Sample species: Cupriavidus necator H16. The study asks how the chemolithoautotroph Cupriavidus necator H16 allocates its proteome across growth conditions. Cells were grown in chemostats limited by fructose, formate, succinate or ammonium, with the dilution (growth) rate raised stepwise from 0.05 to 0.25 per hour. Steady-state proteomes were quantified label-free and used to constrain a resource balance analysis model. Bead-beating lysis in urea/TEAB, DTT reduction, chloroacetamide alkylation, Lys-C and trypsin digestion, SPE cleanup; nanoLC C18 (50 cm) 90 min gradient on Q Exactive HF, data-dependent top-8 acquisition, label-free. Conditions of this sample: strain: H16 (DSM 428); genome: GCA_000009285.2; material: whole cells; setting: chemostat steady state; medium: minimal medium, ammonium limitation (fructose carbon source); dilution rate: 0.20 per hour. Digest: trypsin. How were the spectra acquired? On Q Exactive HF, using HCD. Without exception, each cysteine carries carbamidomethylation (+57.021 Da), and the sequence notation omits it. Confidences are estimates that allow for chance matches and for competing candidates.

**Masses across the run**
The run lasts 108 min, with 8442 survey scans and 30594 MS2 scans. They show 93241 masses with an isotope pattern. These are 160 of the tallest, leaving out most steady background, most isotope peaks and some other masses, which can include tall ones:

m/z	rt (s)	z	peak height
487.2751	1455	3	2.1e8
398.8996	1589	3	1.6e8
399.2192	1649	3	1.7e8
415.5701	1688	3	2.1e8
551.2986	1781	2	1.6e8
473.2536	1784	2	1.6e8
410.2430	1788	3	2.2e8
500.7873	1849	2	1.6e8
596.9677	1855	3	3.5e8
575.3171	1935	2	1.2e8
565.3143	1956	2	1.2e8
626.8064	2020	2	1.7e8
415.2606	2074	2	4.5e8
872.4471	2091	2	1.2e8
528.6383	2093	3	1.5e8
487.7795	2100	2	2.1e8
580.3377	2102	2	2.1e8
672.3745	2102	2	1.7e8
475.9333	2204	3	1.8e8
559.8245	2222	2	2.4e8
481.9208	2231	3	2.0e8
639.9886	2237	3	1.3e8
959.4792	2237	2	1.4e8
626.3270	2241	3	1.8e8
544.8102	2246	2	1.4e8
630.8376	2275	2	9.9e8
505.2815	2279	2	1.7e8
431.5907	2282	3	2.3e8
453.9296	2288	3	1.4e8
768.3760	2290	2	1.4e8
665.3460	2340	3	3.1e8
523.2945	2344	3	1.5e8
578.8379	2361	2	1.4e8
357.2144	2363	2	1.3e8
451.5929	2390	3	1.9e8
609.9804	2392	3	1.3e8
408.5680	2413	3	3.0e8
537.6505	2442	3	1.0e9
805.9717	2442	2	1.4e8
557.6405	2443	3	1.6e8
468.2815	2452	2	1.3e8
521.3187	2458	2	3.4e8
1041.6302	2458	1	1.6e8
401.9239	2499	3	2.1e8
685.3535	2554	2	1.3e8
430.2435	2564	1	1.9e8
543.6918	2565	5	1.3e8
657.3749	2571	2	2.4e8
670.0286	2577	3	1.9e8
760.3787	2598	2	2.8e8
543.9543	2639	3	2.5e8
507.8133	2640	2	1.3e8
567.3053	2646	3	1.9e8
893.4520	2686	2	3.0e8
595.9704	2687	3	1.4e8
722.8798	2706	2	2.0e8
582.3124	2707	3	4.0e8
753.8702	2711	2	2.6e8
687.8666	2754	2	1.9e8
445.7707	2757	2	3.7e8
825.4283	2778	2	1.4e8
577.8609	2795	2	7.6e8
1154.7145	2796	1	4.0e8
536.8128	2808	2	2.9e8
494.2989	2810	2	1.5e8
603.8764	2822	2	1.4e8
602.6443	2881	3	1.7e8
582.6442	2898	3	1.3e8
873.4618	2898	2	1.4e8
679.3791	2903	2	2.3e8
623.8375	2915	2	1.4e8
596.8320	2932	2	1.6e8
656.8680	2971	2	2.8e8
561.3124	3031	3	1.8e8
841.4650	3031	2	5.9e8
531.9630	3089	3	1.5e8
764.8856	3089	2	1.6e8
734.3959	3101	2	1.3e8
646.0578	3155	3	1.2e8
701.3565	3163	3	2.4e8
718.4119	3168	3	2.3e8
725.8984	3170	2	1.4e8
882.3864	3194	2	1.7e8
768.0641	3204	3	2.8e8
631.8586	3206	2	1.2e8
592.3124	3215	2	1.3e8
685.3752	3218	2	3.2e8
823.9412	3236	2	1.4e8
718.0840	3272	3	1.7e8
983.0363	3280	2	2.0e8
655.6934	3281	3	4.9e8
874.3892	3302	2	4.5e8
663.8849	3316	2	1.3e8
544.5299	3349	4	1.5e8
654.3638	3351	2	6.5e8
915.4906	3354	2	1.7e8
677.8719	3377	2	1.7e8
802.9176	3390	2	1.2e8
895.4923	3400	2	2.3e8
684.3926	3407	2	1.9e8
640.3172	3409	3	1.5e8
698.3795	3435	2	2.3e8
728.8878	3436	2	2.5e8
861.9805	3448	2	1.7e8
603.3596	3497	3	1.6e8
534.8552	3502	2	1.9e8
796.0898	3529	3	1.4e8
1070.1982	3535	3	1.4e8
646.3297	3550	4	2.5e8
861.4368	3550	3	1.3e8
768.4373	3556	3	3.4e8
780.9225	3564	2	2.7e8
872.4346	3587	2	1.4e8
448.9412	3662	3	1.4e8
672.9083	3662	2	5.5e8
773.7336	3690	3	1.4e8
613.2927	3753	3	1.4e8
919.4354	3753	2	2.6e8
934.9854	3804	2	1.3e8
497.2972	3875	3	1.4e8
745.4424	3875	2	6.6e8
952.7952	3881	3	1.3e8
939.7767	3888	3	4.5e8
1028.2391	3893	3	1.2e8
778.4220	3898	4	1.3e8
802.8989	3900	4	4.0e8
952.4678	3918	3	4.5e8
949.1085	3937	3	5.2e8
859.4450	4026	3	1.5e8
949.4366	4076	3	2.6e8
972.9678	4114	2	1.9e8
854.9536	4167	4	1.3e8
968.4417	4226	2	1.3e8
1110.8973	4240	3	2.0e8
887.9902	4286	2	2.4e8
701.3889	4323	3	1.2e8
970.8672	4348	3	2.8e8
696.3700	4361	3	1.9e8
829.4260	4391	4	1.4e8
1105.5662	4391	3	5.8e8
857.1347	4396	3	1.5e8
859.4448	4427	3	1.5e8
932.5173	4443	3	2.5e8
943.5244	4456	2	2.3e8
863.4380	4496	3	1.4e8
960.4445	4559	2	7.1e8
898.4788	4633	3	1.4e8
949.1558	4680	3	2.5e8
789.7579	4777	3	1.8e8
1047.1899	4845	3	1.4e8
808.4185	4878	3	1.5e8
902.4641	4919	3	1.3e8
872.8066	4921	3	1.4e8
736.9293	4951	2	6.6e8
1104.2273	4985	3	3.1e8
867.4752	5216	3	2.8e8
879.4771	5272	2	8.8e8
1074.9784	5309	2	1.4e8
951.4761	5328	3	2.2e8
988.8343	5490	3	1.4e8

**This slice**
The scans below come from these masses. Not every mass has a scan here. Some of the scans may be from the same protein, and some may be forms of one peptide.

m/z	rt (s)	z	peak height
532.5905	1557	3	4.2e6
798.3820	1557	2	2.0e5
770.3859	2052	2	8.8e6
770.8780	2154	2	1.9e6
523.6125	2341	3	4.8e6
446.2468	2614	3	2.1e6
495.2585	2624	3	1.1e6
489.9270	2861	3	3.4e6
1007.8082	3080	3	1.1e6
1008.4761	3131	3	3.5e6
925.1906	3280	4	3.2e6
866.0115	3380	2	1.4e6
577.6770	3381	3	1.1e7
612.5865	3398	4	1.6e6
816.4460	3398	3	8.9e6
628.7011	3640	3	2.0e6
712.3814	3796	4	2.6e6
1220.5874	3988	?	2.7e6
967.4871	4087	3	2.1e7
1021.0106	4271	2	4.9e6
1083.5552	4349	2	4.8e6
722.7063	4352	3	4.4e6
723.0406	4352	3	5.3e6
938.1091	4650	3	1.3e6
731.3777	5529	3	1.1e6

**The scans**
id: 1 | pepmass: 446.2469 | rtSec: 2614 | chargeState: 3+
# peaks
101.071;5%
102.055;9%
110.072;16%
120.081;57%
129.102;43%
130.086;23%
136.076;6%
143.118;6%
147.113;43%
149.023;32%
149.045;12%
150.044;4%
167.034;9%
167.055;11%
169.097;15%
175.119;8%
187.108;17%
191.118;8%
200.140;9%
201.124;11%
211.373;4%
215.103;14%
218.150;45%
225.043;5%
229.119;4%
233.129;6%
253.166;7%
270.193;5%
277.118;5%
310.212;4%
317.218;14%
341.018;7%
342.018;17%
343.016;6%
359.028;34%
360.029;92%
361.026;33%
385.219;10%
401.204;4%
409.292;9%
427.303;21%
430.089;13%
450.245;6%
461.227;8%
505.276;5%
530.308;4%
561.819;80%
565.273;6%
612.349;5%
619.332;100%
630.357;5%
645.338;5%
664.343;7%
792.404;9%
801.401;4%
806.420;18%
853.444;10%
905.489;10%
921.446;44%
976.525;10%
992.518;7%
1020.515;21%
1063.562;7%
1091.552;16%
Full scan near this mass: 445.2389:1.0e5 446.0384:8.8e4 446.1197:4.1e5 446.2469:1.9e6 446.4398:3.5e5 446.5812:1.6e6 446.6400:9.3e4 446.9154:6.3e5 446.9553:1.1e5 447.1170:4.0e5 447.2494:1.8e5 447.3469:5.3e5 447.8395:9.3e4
Fragment assignments: 619.33: y10 2+, 561.82: y9 2+, 120.08: imm(F), 218.15: y2, 129.10: y1-H2O, 147.11: y1, 130.09: y1-NH3, 1020.52: b8, 187.11: a2, 215.10: b2, 317.22: y3, 201.12: y2-NH3, 853.44: y7, 385.22: int(DLR), 102.06: imm(E), 200.14: y2-H2O, 992.52: y8-NH3, 136.08: imm(Y), 270.19: int(LR), 277.12: int(FE), 505.28: y8 2+, 229.12: int(DL), 530.31: int(LRPY)
Putative peptide: VDLRPYFEVAK
P(correct): 0.99
Competing matches: none found
Source protein: PRTRC system protein D (PHG330, Q7WX12)

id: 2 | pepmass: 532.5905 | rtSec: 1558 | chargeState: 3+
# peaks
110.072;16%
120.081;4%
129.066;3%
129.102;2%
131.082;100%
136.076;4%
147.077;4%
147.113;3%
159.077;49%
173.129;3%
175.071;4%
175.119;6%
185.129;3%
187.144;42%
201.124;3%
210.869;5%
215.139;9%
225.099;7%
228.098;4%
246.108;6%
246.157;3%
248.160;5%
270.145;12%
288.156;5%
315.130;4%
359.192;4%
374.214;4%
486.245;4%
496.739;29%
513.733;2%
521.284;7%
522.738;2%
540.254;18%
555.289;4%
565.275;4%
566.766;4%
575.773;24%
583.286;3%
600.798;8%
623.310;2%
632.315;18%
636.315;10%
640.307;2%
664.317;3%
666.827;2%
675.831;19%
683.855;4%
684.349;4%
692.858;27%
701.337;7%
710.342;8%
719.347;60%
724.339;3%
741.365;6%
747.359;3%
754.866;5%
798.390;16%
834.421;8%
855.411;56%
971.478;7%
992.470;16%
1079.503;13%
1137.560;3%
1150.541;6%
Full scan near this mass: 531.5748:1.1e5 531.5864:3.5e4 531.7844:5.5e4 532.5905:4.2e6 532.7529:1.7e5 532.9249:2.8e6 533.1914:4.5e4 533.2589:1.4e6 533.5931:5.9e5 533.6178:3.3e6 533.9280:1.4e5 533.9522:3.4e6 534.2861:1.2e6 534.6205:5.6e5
Fragment assignments: 131.08: a2, 719.35: y14 2+, 159.08: b2, 496.74: y9 2+, 575.77: y11 2+, 675.83: y13 2+, 632.32: y12 2+, 540.25: y10 2+, 992.47: y9, 110.07: imm(H), 1079.50: y10, 270.15: int(SSL-H2O), 710.34: y14-H2O 2+, 225.10: int(SH), 521.28: y4, 175.12: y1, 1150.54: y11, 246.11: b3, 754.87: y15 2+, 288.16: int(SSL), 147.08: int(SS-CO), 359.19: int(ASSL), 374.21: y3, 684.35: y5, 315.13: b4-H2O, 228.10: b3-H2O, 566.77: y11-H2O 2+, 136.08: imm(Y), 120.08: imm(F), 175.07: int(SS), 724.34: y6-NH3, 173.13: int(SL-CO), 246.16: y2, 185.13: int(LA), 201.12: int(SL), 623.31: y12-H2O 2+, 666.83: y13-H2O 2+
Putative peptide: SASSLASHGGGYFQAR
P(correct): 0.99
Competing matches: none found
Source protein: PRTRC system protein D (PHG330, Q7WX12)

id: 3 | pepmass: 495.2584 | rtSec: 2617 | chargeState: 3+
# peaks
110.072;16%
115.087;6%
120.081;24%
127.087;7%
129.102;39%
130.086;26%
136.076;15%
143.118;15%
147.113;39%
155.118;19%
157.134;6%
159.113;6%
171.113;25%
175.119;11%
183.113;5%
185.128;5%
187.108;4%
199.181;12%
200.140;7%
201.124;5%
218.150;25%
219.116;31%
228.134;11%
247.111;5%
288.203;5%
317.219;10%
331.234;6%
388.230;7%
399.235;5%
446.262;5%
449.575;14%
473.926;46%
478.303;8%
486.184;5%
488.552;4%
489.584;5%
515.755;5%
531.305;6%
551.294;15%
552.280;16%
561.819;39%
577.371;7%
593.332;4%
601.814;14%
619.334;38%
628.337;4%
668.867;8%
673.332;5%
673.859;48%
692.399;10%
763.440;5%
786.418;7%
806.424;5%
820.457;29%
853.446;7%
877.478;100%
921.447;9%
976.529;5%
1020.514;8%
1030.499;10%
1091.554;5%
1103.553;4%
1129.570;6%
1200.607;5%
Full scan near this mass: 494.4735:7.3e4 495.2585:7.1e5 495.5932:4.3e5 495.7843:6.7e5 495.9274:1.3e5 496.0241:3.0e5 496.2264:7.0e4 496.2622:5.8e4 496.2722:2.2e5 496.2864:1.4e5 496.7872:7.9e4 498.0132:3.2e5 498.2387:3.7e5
Compared with scan 1, this peptide measures about 147.03 Da heavier. Shared peaks include scan 1's y1, y2, y3, y7, y9 2+ and y10 2+.
Fragment assignments: 473.93: parent-CH4SO 3+, 561.82: y9 2+, 129.10: y1-H2O, 147.11: y1, 619.33: y10 2+, 219.12: a2, 130.09: y1-NH3, 218.15: y2, 120.08: imm(F), 136.08: imm(Y), 317.22: y3, 668.87: y11 2+, 200.14: y2-H2O, 853.45: y7, 159.11: y3 2+, 489.58: parent-NH3 3+, 201.12: y2-NH3, 183.11: b2-CH4SO, 247.11: b2, 446.26: y4, 1103.55: b9-CH4SO, 593.33: y5
Putative peptide: M[Oxidation]VDLRPYFEVAK
P(correct): 0.99
Competing matches: none found
Source protein: PRTRC system protein D (PHG330, Q7WX12)

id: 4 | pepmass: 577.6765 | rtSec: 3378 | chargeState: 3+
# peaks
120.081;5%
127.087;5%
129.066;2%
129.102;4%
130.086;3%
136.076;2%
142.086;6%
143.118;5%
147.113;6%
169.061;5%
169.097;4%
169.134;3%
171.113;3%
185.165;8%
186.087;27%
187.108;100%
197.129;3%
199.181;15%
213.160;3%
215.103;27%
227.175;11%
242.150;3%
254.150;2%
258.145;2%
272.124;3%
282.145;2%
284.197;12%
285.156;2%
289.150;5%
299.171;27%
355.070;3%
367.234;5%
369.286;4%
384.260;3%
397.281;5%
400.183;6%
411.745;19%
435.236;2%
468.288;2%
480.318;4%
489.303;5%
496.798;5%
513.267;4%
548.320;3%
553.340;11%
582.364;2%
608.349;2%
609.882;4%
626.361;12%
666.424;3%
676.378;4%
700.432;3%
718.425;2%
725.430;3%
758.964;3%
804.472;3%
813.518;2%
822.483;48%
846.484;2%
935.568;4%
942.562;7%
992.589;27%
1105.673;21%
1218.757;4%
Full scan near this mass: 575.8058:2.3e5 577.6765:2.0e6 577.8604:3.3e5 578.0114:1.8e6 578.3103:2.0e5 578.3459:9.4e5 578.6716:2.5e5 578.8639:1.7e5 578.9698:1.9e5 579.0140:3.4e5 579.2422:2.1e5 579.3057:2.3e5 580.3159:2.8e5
Fragment assignments: 187.11: a2, 822.48: y7, 992.59: y9, 215.10: b2, 299.17: int(GQL), 186.09: int(GQ), 411.75: y7 2+, 199.18: int(LI-CO), 284.20: int(ILG), 227.18: int(LI), 553.34: y10 2+, 400.18: b4, 147.11: y1, 489.30: y4, 397.28: int(LILG), 496.80: y9 2+, 143.12: int(LG-CO), 367.23: int(GLPV), 513.27: b5, 1218.76: y11, 609.88: y11 2+, 676.38: int(PVHTLQ), 935.57: y8, 129.10: y1-H2O, 666.42: y12 2+, 272.12: b3, 804.47: y7-H2O, 548.32: int(PVHTL), 171.11: int(LG), 758.96: y14 2+, 130.09: y1-NH3, 725.43: y6, 197.13: int(PV), 169.13: int(PV-CO), 242.15: int(QL), 468.29: y8 2+, 435.24: int(PVHT), 285.16: int(VGQ), 258.15: y2-NH3
Putative peptide: DVGQLILGLPVHTLQK
P(correct): 0.99
Competing matches: none found
Source protein: PRTRC system protein D (PHG330, Q7WX12)

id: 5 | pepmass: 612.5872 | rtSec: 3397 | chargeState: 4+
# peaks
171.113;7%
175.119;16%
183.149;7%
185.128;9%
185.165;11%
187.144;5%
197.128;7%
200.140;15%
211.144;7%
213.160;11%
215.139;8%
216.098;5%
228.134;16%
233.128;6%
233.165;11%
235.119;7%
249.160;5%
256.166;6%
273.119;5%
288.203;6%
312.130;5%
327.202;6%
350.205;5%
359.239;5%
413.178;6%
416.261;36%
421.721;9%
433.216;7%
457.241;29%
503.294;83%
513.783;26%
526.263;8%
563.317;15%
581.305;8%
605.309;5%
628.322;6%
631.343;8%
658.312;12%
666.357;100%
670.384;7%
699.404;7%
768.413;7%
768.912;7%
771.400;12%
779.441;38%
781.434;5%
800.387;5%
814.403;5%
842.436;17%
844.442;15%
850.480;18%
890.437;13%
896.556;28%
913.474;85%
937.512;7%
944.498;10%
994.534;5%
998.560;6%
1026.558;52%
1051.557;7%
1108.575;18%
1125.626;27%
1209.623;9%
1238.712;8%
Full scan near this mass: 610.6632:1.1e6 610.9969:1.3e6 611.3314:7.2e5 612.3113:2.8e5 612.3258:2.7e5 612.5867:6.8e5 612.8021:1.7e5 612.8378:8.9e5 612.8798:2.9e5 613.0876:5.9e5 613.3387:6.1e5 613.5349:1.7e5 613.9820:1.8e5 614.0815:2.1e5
Fragment assignments: 666.36: y6, 913.47: b9, 503.29: y5, 1026.56: b10, 779.44: y7, 416.26: y4, 457.24: b9 2+, 1125.63: b11, 513.78: b10 2+, 1108.58: y12, 850.48: y8, 842.44: b8, 175.12: y1, 563.32: b11 2+, 771.40: b7, 658.31: b6, 185.17: int(IV-CO), 213.16: int(IV), 1209.62: y13, 421.72: b8 2+, 185.13: int(IA), 215.14: int(LT), 1238.71: b12, 526.26: b5-NH3, 937.51: y9, 670.38: b13 2+, 1051.56: y11, 197.13: int(LT-H2O), 288.20: y2, 998.56: a10, 256.17: int(IAA), 359.24: y3, 216.10: int(TGG), 994.53: y10, 605.31: y13 2+, 273.12: int(TGGG), 187.14: int(LT-CO)
Putative peptide: VGRTEDIAAIVLTGGGSALYSGAIR
P(correct): 0.99
Competing matches: none found
Source protein: PRTRC system protein D (PHG330, Q7WX12)

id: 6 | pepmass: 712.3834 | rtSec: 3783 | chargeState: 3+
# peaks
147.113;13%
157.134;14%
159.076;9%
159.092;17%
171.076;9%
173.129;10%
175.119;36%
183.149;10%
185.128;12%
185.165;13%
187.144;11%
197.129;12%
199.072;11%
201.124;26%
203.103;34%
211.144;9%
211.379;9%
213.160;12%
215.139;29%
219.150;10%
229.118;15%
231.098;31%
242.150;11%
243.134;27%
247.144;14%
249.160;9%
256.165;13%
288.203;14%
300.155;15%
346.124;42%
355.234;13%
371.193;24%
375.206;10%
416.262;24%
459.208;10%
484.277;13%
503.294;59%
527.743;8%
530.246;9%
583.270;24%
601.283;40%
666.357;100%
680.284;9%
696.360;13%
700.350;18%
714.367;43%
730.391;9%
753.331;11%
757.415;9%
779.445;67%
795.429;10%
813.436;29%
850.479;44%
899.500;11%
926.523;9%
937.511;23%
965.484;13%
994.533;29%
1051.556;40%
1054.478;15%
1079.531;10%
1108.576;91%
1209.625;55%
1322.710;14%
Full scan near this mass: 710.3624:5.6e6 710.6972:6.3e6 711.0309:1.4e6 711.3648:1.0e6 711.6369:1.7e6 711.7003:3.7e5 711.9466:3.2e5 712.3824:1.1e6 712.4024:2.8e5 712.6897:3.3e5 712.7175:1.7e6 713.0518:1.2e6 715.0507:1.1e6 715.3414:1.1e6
Relative to scan 5, the neutral mass is about 312.19 Da lighter. The peaks in common include scan 5's y6, y7, y8, y9, y10, y11, y12 and y13. Shifted by that mass: that scan's b6 to 346.12 (b3 here), b7 to 459.21 (b4 here), b8 to 530.25 (b5 here), b9 to 601.28 (b6 here), b10 to 714.37 (b7 here).
Fragment assignments: 666.36: y6, 1108.58: y12, 779.45: y7, 503.29: y5, 1209.63: y13, 850.48: y8, 714.37: b7, 346.12: b3, 1051.56: y11, 601.28: b6, 175.12: y1, 203.10: a2, 231.10: b2, 813.44: b8, 994.53: y10, 215.14: int(LT), 201.12: int(DI-CO), 583.27: b6-H2O, 416.26: y4, 371.19: int(DIAA), 937.51: y9, 229.12: int(DI), 300.16: int(DIA), 1322.71: y14, 157.13: int(IA-CO), 288.20: y2, 185.17: int(IV-CO), 696.36: b7-H2O, 355.23: int(AAIV), 256.17: int(IAA), 185.13: int(IA), 213.16: int(IV), 197.13: int(LT-H2O), 242.15: int(GAI), 187.14: int(LT-CO), 795.43: b8-H2O, 459.21: b4, 159.08: int(TG), 530.25: b5, 926.52: b9
Putative peptide: TEDIAAIVLTGGGSALYSGAIR
P(correct): 0.99
Competing matches: none found
Source protein: PRTRC system protein D (PHG330, Q7WX12)

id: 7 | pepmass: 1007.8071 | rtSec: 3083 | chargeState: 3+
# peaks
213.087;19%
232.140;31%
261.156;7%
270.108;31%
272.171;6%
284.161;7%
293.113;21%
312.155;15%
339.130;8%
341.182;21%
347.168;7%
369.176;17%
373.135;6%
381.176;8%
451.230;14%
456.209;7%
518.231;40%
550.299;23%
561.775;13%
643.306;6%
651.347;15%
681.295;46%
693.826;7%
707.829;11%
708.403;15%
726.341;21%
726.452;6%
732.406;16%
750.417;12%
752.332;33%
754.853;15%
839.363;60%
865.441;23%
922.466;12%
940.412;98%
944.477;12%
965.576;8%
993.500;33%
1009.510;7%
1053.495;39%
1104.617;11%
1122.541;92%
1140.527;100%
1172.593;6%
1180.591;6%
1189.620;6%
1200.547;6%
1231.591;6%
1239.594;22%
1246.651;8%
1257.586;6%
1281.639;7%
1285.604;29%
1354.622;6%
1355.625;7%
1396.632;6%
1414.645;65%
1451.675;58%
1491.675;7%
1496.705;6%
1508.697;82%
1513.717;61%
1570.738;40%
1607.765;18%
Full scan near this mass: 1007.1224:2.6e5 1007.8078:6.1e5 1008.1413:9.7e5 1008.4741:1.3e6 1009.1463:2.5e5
Fragment assignments: 1140.53: y11, 940.41: y9, 1122.54: b11, 1508.70: y15, 1414.65: b13, 1513.72: b14, 839.36: y8, 1451.68: y14, 681.30: y6, 518.23: y5, 1570.74: b15, 1053.50: y10, 993.50: b10, 752.33: y7, 270.11: int(GPD), 232.14: y2, 1285.60: b12, 550.30: b5, 865.44: b8, 1239.59: y12, 726.34: y14 2+, 293.11: int(EY), 213.09: int(PD), 1607.77: y16, 369.18: int(VGPD), 732.41: b7-H2O, 651.35: b6, 754.85: y15 2+, 312.16: int(PDV), 451.23: b4, 561.78: b11 2+, 750.42: b7, 922.47: b9, 707.83: b13 2+, 1355.63: y13 isotope, 347.17: y3, 1491.68: y15-NH3, 643.31: b12 2+, 373.14: int(DGAE), 1354.62: y13, 1396.63: b13-H2O
Putative peptide: DVVHVTVDGAEYEVGPDVSITSAYGNN[Deamidated]GR
P(correct): 0.98
Competing matches: none found
Source protein: PRTRC system protein D (PHG330, Q7WX12)

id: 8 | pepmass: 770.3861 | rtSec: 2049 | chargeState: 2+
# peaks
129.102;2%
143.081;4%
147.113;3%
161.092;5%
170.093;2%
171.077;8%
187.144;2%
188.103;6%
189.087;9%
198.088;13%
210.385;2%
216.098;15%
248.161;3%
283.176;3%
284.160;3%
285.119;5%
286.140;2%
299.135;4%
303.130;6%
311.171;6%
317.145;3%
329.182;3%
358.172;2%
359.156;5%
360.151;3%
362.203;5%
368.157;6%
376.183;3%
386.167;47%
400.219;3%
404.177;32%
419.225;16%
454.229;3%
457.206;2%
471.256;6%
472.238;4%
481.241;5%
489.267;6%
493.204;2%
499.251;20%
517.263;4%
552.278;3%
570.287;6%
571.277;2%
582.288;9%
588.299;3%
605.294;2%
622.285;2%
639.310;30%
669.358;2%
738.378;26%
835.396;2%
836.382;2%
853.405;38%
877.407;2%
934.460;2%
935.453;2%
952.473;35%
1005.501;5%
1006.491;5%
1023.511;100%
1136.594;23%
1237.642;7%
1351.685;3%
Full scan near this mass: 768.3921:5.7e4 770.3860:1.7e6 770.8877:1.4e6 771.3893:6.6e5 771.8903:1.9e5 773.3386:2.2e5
Fragment assignments: 1023.51: y10, 386.17: b4-H2O, 853.41: y8, 952.47: y9, 404.18: b4, 639.31: y6, 738.38: y7, 1136.59: y11, 499.25: b5-H2O, 419.23: y4, 216.10: int(TN), 198.09: int(TN-H2O), 582.29: y5, 189.09: b2, 171.08: b2-H2O, 1237.64: y12, 303.13: b3, 570.29: b6-H2O, 188.10: int(TN-CO), 311.17: int(NTI-H2O), 489.27: a5, 285.12: b3-H2O, 1005.50: y10-H2O, 1006.49: y10-NH3, 161.09: a2, 362.20: y3, 299.14: int(TNT-H2O), 517.26: b5, 329.18: int(NTI), 248.16: y2, 400.22: int(NTIA), 147.11: y1, 588.30: b6, 1351.69: y13, 317.15: int(TNT), 376.18: a4, 129.10: y1-H2O, 835.40: y8-H2O, 571.28: b6-NH3, 836.38: y8-NH3, 669.36: b7-H2O, 935.45: y9-NH3, 286.14: int(AVD), 934.46: y9-H2O, 622.29: y6-NH3
Putative peptide: STNTIAVDVGYGNTK
P(correct): 0.99
Competing matches: none found
Source protein: PRTRC system protein D (PHG330, Q7WX12)

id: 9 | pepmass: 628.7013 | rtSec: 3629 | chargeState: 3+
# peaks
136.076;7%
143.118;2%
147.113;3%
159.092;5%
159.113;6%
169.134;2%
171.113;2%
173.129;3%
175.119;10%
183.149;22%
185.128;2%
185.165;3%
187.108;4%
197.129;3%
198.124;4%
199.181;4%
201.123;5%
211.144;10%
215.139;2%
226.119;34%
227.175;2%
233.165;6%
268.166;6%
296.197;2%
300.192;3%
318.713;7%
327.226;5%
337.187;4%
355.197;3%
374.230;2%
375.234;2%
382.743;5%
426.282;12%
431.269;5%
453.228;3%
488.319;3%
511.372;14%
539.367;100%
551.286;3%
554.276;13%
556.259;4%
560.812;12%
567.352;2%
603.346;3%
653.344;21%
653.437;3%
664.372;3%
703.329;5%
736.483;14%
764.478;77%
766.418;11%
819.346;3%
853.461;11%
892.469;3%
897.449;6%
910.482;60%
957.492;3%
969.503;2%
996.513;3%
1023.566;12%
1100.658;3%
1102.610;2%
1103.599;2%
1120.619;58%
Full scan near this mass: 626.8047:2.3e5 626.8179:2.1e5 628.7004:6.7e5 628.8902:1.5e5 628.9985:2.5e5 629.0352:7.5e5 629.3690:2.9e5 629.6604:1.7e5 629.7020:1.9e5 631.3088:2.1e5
Fragment assignments: 539.37: b5, 764.48: b7, 910.48: y8, 1120.62: y10, 226.12: int(PQ), 183.15: int(LP-CO), 653.34: y5, 511.37: a5, 736.48: a7, 554.28: y4, 426.28: b4, 560.81: y10 2+, 1023.57: y9, 853.46: y7, 175.12: y1, 211.14: int(LP), 318.71: b6 2+, 268.17: int(PLG), 431.27: b8 2+, 382.74: b7 2+, 201.12: int(SL), 198.12: int(PQ-CO), 300.19: int(SLV), 355.20: int(PLGS), 453.23: y3, 173.13: int(SL-CO), 1100.66: b11-H2O, 892.47: y8-H2O, 1102.61: y10-H2O, 1103.60: y10-NH3, 171.11: int(VA), 143.12: int(VA-CO), 567.35: int(PLGSLV), 374.23: b7-NH3 2+, 185.13: int(AL)
Putative peptide: RVVALPQPLGSLVTFMR
P(correct): 0.99
Competing matches: none found
Source protein: PRTRC system protein D (PHG330, Q7WX12)

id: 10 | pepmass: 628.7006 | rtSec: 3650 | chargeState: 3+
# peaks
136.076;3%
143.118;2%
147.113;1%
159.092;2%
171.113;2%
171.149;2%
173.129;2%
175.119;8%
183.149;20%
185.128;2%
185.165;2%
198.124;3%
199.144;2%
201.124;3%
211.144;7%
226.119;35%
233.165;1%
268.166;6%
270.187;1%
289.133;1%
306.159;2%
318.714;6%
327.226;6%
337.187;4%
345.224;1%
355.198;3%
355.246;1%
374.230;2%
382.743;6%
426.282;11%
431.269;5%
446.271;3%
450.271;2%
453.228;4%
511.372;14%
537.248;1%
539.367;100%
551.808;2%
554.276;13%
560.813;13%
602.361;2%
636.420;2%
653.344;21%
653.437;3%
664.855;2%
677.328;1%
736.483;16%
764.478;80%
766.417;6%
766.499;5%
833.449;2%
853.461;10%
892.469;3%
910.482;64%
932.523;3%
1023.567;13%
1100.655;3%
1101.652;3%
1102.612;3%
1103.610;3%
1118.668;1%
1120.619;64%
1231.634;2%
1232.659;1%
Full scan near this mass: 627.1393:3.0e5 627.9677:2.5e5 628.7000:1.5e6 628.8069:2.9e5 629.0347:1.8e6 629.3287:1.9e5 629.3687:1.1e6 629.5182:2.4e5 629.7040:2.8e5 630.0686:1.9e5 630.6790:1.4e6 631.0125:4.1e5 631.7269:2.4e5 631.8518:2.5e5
Same precursor as scan 9 and at about the same time. Recurring here: that scan's y3, y4, y5, y7, y8, y9, y10 and y10 2+.
Fragment assignments: 539.37: b5, 764.48: b7, 910.48: y8, 1120.62: y10, 226.12: int(PQ), 653.34: y5, 183.15: int(LP-CO), 736.48: a7, 511.37: a5, 560.81: y10 2+, 554.28: y4, 1023.57: y9, 426.28: b4, 853.46: y7, 175.12: y1, 211.14: int(LP), 318.71: b6 2+, 382.74: b7 2+, 268.17: int(PLG), 431.27: b8 2+, 453.23: y3, 198.12: int(PQ-CO), 1103.61: y10-H2O isotope, 1102.61: y10-H2O, 201.12: int(SL), 355.20: int(PLGS), 892.47: y8-H2O, 1101.65: b11-NH3, 1100.66: b11-H2O, 171.15: int(VV-CO), 374.23: b7-NH3 2+, 173.13: int(SL-CO), 143.12: int(VA-CO), 664.86: y12-NH3 2+, 636.42: b6, 551.81: y10-H2O 2+, 171.11: int(VA), 306.16: y2, 185.13: int(AL), 199.14: int(VV), 289.13: y2-NH3, 270.19: b5 2+, 1118.67: b11, 355.25: b3, 537.25: y4-NH3
Putative peptide: RVVALPQPLGSLVTFMR
P(correct): 0.99
Competing matches: none found
Source protein: PRTRC system protein D (PHG330, Q7WX12)

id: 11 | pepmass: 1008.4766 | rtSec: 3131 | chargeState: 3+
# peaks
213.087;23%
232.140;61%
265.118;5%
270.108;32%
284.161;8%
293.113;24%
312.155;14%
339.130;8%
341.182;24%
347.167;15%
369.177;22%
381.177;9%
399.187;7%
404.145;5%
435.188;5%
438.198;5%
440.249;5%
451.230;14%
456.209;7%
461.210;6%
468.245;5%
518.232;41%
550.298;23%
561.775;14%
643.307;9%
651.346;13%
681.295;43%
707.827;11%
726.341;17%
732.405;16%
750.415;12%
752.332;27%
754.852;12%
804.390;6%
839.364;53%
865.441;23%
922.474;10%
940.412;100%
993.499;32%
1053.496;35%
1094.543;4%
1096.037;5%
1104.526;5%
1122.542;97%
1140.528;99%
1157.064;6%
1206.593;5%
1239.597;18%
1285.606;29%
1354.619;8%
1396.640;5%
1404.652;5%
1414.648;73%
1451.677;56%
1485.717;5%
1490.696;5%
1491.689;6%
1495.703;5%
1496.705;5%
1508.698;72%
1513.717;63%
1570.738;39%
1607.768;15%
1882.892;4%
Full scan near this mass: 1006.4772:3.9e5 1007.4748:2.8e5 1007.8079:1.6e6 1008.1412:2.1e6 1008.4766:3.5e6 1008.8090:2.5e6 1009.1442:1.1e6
Fragment assignments: 940.41: y9, 1140.53: y11, 1122.54: b11, 1414.65: b13, 1508.70: y15, 1513.72: b14, 232.14: y2, 1451.68: y14, 839.36: y8, 681.30: y6, 518.23: y5, 1570.74: b15, 1053.50: y10, 270.11: int(GPD), 993.50: b10, 1285.61: b12, 752.33: y7, 293.11: int(EY), 550.30: b5, 213.09: int(PD), 865.44: b8, 369.18: int(VGPD), 1239.60: y12, 726.34: y14 2+, 732.41: b7-H2O, 1607.77: y16, 347.17: y3, 561.78: b11 2+, 451.23: b4, 312.16: int(PDV), 651.35: b6, 750.42: b7, 754.85: y15 2+, 707.83: b13 2+, 643.31: b12 2+, 1354.62: y13, 399.19: int(PDVS), 461.21: y4, 1491.69: y15-H2O isotope, 804.39: y16 2+, 1396.64: b13-H2O, 1496.71: b14-H2O isotope, 1485.72: a14, 1495.70: b14-H2O, 265.12: int(EY-CO), 1104.53: b11-H2O, 1490.70: y15-H2O, 1094.54: a11
Putative peptide: DVVHVTVDGAEYEVGPDVSITSAYGNN[Deamidated]GR via the M+2 peak
P(correct): 0.90
Competing matches: none found
Source protein: PRTRC system protein D (PHG330, Q7WX12)

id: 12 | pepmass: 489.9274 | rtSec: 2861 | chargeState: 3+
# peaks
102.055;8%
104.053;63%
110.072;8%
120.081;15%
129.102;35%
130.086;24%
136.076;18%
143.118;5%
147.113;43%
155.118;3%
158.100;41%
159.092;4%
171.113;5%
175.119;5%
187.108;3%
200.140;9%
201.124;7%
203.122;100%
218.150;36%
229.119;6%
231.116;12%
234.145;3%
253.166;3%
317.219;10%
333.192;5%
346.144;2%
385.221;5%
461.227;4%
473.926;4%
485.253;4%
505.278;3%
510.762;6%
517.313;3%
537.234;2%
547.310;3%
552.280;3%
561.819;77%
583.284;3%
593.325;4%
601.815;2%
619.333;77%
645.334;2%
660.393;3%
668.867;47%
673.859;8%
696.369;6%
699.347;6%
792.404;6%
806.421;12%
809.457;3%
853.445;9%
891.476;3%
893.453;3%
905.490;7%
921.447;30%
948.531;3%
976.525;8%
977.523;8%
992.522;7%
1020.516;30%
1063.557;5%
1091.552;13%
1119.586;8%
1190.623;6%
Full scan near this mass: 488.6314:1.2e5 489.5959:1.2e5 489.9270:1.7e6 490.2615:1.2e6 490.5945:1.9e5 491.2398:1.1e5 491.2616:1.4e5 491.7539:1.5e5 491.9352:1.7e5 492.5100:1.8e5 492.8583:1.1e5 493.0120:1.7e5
Compared with scan 3, this peptide measures about 15.99 Da lighter. Recurring here: that scan's y1, y2, y3, y5, y7, y9 2+, y10 2+ and y11 2+. Moved by the same mass: that scan's b2 to 231.12.
Fragment assignments: 203.12: a2, 619.33: y10 2+, 561.82: y9 2+, 104.05: imm(M), 668.87: y11 2+, 147.11: y1, 218.15: y2, 129.10: y1-H2O, 130.09: y1-NH3, 136.08: imm(Y), 120.08: imm(F), 231.12: b2, 317.22: y3, 200.14: y2-H2O, 853.45: y7, 102.06: imm(E), 992.52: y8-NH3, 201.12: y2-NH3, 229.12: int(DL), 171.11: int(VA), 385.22: int(DLR), 143.12: int(VA-CO), 593.33: y5, 505.28: y8 2+, 537.23: int(PYFE), 346.14: b3
Putative peptide: MVDLRPYFEVAK
P(correct): 0.99
Competing matches: none found
Source protein: PRTRC system protein D (PHG330, Q7WX12)

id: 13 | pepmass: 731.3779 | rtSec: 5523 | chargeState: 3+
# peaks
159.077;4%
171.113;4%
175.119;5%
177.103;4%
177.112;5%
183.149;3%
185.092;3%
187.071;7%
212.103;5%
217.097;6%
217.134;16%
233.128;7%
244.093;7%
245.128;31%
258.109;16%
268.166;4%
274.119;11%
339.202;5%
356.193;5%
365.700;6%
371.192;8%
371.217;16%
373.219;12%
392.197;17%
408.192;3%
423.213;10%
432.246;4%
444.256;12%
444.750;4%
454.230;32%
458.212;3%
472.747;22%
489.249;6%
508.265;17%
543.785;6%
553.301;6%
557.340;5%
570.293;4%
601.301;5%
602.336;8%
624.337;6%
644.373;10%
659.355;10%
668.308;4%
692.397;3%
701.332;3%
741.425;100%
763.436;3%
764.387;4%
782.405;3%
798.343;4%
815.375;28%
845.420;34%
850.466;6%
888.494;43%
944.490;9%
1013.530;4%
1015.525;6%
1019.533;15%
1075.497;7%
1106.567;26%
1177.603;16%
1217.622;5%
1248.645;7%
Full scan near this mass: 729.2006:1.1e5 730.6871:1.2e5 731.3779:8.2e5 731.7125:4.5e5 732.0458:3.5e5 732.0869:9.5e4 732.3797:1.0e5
Fragment assignments: 741.43: y7, 888.49: y8, 845.42: b8, 454.23: int(PLGAD), 245.13: b2, 1106.57: y10, 392.20: b3, 371.22: y7 2+, 217.13: a2, 1177.60: y11, 1019.53: y9, 444.26: y4, 373.22: y3, 644.37: y6, 659.36: b6, 944.49: b9, 602.34: b5, 1248.65: y12, 187.07: int(AD), 244.09: int(GAD), 1015.53: b10, 553.30: int(PLGADV), 489.25: b4, 557.34: y5, 339.20: int(PLGA), 175.12: y1, 356.19: y3-NH3, 159.08: int(AS), 268.17: int(PLG), 444.75: y8 2+, 171.11: int(LG), 185.09: int(PS)
Putative peptide: [Delta:H(2)C(2)]-FAFPLGADVAASMFPSLAPTR
P(correct): 0.60
Competing matches: something unlisted [0.40]
Source protein: PRTRC system protein D (PHG330, Q7WX12), if the peptide is right

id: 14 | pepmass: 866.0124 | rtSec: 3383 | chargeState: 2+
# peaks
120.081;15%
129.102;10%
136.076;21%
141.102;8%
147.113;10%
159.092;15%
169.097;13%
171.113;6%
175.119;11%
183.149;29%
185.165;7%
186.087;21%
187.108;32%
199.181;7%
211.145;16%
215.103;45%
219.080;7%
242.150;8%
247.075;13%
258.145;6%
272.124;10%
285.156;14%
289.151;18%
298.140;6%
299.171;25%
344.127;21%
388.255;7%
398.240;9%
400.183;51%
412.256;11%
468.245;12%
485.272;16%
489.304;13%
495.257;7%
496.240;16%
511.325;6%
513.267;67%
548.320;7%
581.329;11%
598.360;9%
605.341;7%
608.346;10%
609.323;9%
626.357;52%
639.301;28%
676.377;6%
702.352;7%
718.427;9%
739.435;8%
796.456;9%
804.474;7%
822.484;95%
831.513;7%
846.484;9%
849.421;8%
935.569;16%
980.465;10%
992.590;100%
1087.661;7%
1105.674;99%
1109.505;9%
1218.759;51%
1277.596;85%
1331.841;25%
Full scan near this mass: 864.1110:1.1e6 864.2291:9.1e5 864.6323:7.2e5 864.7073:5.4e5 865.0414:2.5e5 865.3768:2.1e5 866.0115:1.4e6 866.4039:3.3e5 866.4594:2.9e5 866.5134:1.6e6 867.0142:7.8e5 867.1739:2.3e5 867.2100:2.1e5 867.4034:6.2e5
Same neutral mass as scan 4, at another charge and at about the same time. Recurring here: that scan's b4, b5, y1, y4, y7, y8, y9 and y11.
Fragment assignments: 992.59: y9, 822.48: y7, 513.27: b5, 626.36: b6, 1218.76: y11, 400.18: b4, 215.10: b2, 187.11: a2, 183.15: int(LP-CO), 299.17: int(GQL), 1331.84: y12, 186.09: int(GQ), 935.57: y8, 485.27: a5, 211.15: int(LP), 496.24: b5-NH3, 285.16: int(VGQ), 489.30: y4, 412.26: int(GQLI), 147.11: y1, 608.35: b6-H2O, 129.10: y1-H2O, 272.12: b3, 609.32: b6-NH3, 796.46: b8, 398.24: int(VGQL), 598.36: a6, 242.15: int(QL), 739.44: b7, 548.32: int(PVHTL), 388.26: y3, 495.26: b5-H2O, 804.47: y7-H2O, 1087.66: b11-H2O, 676.38: int(PVHTLQ), 258.15: y2-NH3, 171.11: int(LG)
Putative peptide: DVGQLILGLPVHTLQK
P(correct): 0.99
Competing matches: none found
Source protein: PRTRC system protein D (PHG330, Q7WX12)

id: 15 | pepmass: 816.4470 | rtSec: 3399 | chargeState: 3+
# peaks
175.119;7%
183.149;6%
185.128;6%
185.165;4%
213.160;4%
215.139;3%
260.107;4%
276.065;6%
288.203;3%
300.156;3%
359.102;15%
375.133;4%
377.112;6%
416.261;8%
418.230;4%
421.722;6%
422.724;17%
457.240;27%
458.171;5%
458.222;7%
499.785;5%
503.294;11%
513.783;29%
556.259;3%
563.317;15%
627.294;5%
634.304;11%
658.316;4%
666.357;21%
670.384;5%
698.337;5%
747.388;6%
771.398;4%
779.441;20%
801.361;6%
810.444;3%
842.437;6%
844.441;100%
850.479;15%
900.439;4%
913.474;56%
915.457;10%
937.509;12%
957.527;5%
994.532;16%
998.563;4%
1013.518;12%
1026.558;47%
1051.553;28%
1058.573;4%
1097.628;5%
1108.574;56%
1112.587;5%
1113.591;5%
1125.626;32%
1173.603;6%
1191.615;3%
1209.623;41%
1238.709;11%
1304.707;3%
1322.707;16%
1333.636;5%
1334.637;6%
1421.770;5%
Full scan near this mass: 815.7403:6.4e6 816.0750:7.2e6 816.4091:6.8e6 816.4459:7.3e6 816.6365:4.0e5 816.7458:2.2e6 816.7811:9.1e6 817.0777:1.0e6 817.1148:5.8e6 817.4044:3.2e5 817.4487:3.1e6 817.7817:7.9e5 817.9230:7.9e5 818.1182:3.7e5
The same neutral mass as scan 5, at another charge and at about the same time. The peaks in common include that scan's y6, y7, y8, y9, y10, y11, y12 and y13.
Fragment assignments: 913.47: b9, 1108.57: y12, 1026.56: b10, 1209.62: y13, 1125.63: b11, 513.78: b10 2+, 1051.55: y11, 457.24: b9 2+, 666.36: y6, 779.44: y7, 1322.71: y14, 994.53: y10, 850.48: y8, 563.32: b11 2+, 937.51: y9, 1238.71: b12, 503.29: y5, 416.26: y4, 175.12: y1, 842.44: b8, 421.72: b8 2+, 1421.77: y15, 670.38: b13 2+, 1097.63: a11, 998.56: a10, 658.32: b6, 185.17: int(IV-CO), 213.16: int(IV), 771.40: b7, 1304.71: y14-H2O, 810.44: parent-H2O 3+, 215.14: int(LT), 1191.62: y13-H2O, 288.20: y2
Putative peptide: VGRTEDIAAIVLTGGGSALYSGAIR
P(correct): 0.99
Competing matches: none found
Source protein: PRTRC system protein D (PHG330, Q7WX12)
Likely co-fragmented peptide: IADSALDEVVVCDTIPLSEEAAK (3+), giving 185.13: b2, 300.16: b3, 418.23: y4, 458.22: b5, 634.30: y6, 747.39: y7, 844.44: y8, 957.53: y9, 1013.52: b10, 1058.57: y10, 1112.59: b11, 1173.60: y11, 1333.64: y12

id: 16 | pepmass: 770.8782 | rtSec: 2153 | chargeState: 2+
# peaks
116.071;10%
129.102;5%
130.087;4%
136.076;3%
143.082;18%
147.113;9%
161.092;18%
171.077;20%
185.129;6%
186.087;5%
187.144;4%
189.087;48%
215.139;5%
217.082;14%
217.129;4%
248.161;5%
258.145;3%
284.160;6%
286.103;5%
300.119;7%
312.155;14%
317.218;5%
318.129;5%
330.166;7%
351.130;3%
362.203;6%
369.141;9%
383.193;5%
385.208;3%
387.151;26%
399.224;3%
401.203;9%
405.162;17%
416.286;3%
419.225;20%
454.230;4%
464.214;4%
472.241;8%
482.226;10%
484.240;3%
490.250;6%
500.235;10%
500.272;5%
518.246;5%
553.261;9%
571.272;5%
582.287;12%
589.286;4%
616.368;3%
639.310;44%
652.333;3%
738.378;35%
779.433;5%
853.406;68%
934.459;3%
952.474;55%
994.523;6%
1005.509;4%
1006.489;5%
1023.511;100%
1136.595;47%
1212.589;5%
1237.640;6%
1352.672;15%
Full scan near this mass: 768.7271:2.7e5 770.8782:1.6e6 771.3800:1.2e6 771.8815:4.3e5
Compared with scan 8, the neutral mass is about 0.98 Da heavier. The peaks in common include that scan's y5, y6, y7, y8, y9, y10, y11 and y12. Moved by the same mass: that scan's b4 to 405.16, b5 to 518.25, b6 to 589.29, y13 to 1352.67.
Fragment assignments: 1023.51: y10, 853.41: y8, 952.47: y9, 189.09: b2, 1136.60: y11, 639.31: y6, 738.38: y7, 387.15: b4-H2O, 171.08: b2-H2O, 419.23: y4, 161.09: a2, 405.16: b4, 1352.67: y13, 312.16: int(N[Deamidated]TI-H2O), 217.08: int(TN[Deamidated]), 582.29: y5, 500.24: b5-H2O, 147.11: y1, 401.20: int(N[Deamidated]TIA), 330.17: int(N[Deamidated]TI), 300.12: int(TN[Deamidated]T-H2O), 362.20: y3, 490.25: a5, 1237.64: y12, 185.13: int(IA), 129.10: y1-H2O, 571.27: b6-H2O, 215.14: int(TI), 248.16: y2, 318.13: int(TN[Deamidated]T), 518.25: b5, 286.10: b3-H2O, 1006.49: y10-NH3, 187.14: int(TI-CO), 589.29: b6, 130.09: y1-NH3, 1005.51: y10-H2O, 385.21: int(AVDV), 934.46: y9-H2O, 136.08: imm(Y), 399.22: int(IAVD)
Putative peptide: STN[Deamidated]TIAVDVGYGNTK
P(correct): 0.99
Competing matches: none found
Source protein: PRTRC system protein D (PHG330, Q7WX12)

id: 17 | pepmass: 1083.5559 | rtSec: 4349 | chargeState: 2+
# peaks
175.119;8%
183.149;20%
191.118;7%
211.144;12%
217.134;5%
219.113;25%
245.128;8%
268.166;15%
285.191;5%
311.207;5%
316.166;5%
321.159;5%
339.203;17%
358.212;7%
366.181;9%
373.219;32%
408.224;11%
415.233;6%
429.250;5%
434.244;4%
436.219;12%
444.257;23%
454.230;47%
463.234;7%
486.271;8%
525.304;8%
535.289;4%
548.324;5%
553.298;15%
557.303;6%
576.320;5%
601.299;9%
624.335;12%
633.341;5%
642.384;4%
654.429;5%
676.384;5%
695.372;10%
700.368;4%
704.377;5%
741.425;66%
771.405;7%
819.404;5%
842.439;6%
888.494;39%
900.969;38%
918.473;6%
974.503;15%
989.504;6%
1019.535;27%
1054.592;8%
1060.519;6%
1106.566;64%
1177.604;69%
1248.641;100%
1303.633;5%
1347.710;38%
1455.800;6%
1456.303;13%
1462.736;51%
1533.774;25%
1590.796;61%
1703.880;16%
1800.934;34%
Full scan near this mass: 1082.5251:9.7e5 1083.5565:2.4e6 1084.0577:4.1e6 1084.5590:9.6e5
Fragment assignments: 1248.64: y12, 1177.60: y11, 741.43: y7, 1106.57: y10, 1590.80: y16, 1462.74: y14, 454.23: int(PLGAD), 888.49: y8, 900.97: y18 2+, 1347.71: y13, 1800.93: y18, 373.22: y3, 1019.54: y9, 219.11: b2, 1533.77: y15, 444.26: y4, 183.15: int(PL-CO), 339.20: int(PLGA), 1703.88: y17, 553.30: int(PLGADV), 268.17: int(PLG), 974.50: y19 2+, 211.14: int(PL), 366.18: b3, 175.12: y1, 245.13: int(FP), 191.12: a2, 463.23: b4, 358.21: int(FPL), 918.47: b9, 415.23: int(FPLG), 989.50: b10, 217.13: int(FP-CO), 633.34: b6, 316.17: int(AFP), 704.38: b7, 548.32: a5, 819.40: b8, 429.25: int(AFPL), 676.38: a7, 576.32: b5
Putative peptide: FAFPLGADVAASMFPSLAPTR
P(correct): 0.99
Competing matches: none found
Source protein: PRTRC system protein D (PHG330, Q7WX12)

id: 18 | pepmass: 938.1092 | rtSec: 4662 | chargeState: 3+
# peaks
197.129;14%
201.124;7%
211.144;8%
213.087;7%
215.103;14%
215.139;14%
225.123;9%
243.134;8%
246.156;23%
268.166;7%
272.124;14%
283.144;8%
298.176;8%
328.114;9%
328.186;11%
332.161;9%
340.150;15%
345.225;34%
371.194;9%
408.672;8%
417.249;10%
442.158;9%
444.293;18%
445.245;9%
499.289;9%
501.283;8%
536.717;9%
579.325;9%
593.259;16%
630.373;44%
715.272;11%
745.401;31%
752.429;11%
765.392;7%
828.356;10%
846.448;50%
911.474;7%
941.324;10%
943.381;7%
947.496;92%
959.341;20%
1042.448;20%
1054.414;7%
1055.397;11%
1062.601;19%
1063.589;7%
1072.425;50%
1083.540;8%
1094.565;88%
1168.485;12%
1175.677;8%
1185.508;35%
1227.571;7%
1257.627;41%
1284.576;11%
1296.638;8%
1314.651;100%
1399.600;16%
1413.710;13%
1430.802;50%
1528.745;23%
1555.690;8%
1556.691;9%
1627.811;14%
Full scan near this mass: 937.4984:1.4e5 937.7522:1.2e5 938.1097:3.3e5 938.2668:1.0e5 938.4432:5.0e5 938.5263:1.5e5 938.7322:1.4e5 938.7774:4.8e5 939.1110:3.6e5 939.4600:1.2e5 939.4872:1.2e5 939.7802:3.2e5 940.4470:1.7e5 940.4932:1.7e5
Fragment assignments: 1314.65: y11, 947.50: y8, 1094.57: y9, 846.45: y7, 1072.43: b9, 630.37: y5, 1257.63: y10, 1185.51: b10, 345.23: y3, 745.40: y6, 246.16: y2, 1528.75: y13, 959.34: b8, 444.29: y4, 1399.60: b12, 340.15: b3-H2O, 1627.81: y14, 272.12: int(DVG), 215.14: a2, 215.10: int(VD), 1413.71: y12, 1168.49: b10-NH3, 1284.58: b11, 1055.40: b9-NH3, 328.19: int(IVD), 715.27: int(PDDNCL), 941.32: b8-H2O, 328.11: int(DPD), 371.19: int(VDVG), 442.16: int(PDDN), 1556.69: b14 isotope, 225.12: b2-H2O, 1555.69: b14, 1296.64: y11-H2O, 243.13: b2, 213.09: int(DP), 1054.41: b9-H2O
Putative peptide: ELDPDDNCLIVDVGYFTTDWVVAR
P(correct): 0.99
Competing matches: none found
Source protein: PRTRC system protein D (PHG330, Q7WX12)
Likely co-fragmented peptide: LPSFPSAILALADGTVFR (2+), giving 211.14: b2, 298.18: b3, 445.25: b4, 579.33: y5, 765.39: y7, 1062.60: y10, 1175.68: y11, 1430.80: y14

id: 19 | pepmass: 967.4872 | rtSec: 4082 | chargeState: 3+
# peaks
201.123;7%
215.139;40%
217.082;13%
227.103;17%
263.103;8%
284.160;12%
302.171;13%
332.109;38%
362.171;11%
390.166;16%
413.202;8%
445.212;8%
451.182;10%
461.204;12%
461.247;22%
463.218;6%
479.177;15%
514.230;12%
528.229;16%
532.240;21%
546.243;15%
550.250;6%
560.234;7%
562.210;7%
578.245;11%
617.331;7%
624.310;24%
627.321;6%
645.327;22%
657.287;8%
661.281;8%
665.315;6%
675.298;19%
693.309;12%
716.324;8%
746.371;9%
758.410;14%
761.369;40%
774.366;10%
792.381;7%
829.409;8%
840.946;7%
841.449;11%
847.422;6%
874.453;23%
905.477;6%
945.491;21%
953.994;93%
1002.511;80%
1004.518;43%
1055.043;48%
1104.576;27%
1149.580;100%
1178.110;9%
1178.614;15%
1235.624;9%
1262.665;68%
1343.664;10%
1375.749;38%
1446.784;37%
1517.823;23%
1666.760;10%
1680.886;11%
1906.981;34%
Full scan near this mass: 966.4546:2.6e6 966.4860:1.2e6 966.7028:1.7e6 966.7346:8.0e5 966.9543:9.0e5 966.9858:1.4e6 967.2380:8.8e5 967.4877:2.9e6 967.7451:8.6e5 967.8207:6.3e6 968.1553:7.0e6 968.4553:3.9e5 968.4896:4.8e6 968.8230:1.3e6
Fragment assignments: 1149.58: y10, 953.99: y17 2+, 1002.51: y9, 1262.67: y11, 1055.04: y19 2+, 1004.52: y18 2+, 761.37: y6, 215.14: b2, 1375.75: y12, 332.11: int(SED), 1446.78: y13, 1906.98: y17, 1104.58: y20 2+, 624.31: y5, 874.45: y7, 1517.82: y14, 645.33: int(PEYAAL), 461.25: y4, 532.24: int(PEYAA), 945.49: y8, 675.30: b6-H2O, 227.10: int(PE), 390.17: int(PEY), 528.23: b5-H2O, 546.24: b5, 479.18: int(SEDF), 1178.61: y21 2+ isotope, 302.17: b3, 217.08: int(SE), 284.16: b3-H2O, 461.20: int(PEYA), 693.31: b6, 841.45: y15 2+ isotope, 1680.89: y15, 362.17: int(DFV), 774.37: b7-H2O, 1343.66: y24 2+, 1235.62: y22 2+, 1178.11: y21 2+, 263.10: int(DF), 413.20: b4-H2O, 792.38: b7, 840.95: y15 2+, 201.12: int(LS), 665.32: a6, 463.22: int(DFVT), 905.48: y16 2+
Putative peptide: TLSEDFVTTPEYAALLFGALHYSQAR
P(correct): 0.99
Competing matches: none found
Source protein: PRTRC system protein D (PHG330, Q7WX12)

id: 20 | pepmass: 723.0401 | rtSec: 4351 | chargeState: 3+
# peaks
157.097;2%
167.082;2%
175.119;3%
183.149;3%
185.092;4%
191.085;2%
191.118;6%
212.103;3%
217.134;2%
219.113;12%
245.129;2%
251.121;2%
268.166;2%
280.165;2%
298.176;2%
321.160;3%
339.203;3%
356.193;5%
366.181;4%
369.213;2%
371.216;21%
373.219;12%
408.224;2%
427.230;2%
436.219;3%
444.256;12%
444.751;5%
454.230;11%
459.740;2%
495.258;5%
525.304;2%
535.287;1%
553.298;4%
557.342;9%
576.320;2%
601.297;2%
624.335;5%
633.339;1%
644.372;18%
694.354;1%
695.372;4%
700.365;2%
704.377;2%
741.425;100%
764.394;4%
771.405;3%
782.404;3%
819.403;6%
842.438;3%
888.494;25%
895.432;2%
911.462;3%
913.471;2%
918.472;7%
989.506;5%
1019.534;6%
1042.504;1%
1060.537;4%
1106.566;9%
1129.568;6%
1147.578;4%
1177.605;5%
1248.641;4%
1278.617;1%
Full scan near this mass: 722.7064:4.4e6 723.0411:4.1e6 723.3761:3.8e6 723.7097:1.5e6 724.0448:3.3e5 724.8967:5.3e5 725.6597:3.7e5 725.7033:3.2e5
Fragment assignments: 741.43: y7, 888.49: y8, 371.22: y7 2+, 644.37: y6, 219.11: b2, 373.22: y3, 444.26: y4, 454.23: int(PLGAD), 557.34: y5, 1106.57: y10, 918.47: b9, 819.40: b8, 191.12: a2, 1019.53: y9, 1129.57: b12-H2O, 989.51: b10, 356.19: y3-NH3, 1177.61: y11, 444.75: y8 2+, 553.30: int(PLGADV), 1248.64: y12, 366.18: b3, 185.09: int(PS), 1060.54: b11, 1147.58: b12, 339.20: int(PLGA), 175.12: y1, 369.21: int(PSLA), 704.38: b7, 298.18: int(PSL), 280.17: int(PSL-H2O), 157.10: int(PS-CO), 167.08: int(PS-H2O), 427.23: y4-NH3, 268.17: int(PLG), 576.32: b5, 245.13: int(FP), 217.13: int(FP-CO), 1278.62: b13, 633.34: b6
Putative peptide: FAFPLGADVAASMFPSLAPTR via the M+1 peak
P(correct): 0.99
Competing matches: none found
Source protein: PRTRC system protein D (PHG330, Q7WX12)

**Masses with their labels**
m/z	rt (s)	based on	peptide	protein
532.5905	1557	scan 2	SASSLASHGGGYFQAR	PHG330
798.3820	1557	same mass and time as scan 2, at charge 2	SASSLASHGGGYFQAR	PHG330
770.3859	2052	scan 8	STNTIAVDVGYGNTK	PHG330
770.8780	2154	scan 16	STN[Deamidated]TIAVDVGYGNTK	PHG330
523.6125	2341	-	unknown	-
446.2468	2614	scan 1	VDLRPYFEVAK	PHG330
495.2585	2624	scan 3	M[Oxidation]VDLRPYFEVAK	PHG330
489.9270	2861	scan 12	MVDLRPYFEVAK	PHG330
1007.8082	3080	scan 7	DVVHVTVDGAEYEVGPDVSITSAYGNN[Deamidated]GR	PHG330
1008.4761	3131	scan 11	DVVHVTVDGAEYEVGPDVSITSAYGNN[Deamidated]GR via the M+2 peak	PHG330
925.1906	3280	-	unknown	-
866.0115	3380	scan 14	DVGQLILGLPVHTLQK	PHG330
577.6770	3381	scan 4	DVGQLILGLPVHTLQK	PHG330
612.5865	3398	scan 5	VGRTEDIAAIVLTGGGSALYSGAIR	PHG330
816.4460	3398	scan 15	VGRTEDIAAIVLTGGGSALYSGAIR	PHG330
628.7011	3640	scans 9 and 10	RVVALPQPLGSLVTFMR	PHG330
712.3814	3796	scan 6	TEDIAAIVLTGGGSALYSGAIR	PHG330
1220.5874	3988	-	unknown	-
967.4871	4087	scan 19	TLSEDFVTTPEYAALLFGALHYSQAR	PHG330
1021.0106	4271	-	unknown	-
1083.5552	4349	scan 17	FAFPLGADVAASMFPSLAPTR	PHG330
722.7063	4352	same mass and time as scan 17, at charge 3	FAFPLGADVAASMFPSLAPTR	PHG330
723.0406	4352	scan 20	FAFPLGADVAASMFPSLAPTR via the M+1 peak	PHG330
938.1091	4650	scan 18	ELDPDDNCLIVDVGYFTTDWVVAR	PHG330
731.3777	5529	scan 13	[Delta:H(2)C(2)]-FAFPLGADVAASMFPSLAPTR (uncertain)	PHG330, if the peptide is right

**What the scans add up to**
- Scans 1, 2, 3, 4, 5, 6, 7, 8, 9, 10, 11, 12, 14, 15, 16, 17, 18, 19 and 20: 12 peptides of PRTRC system protein D (PHG330, Q7WX12). These scans cover residues 2-124, 148-164, 169-192, 250-261 and 275-299 of its 332 residues. Scan 13 may belong here too.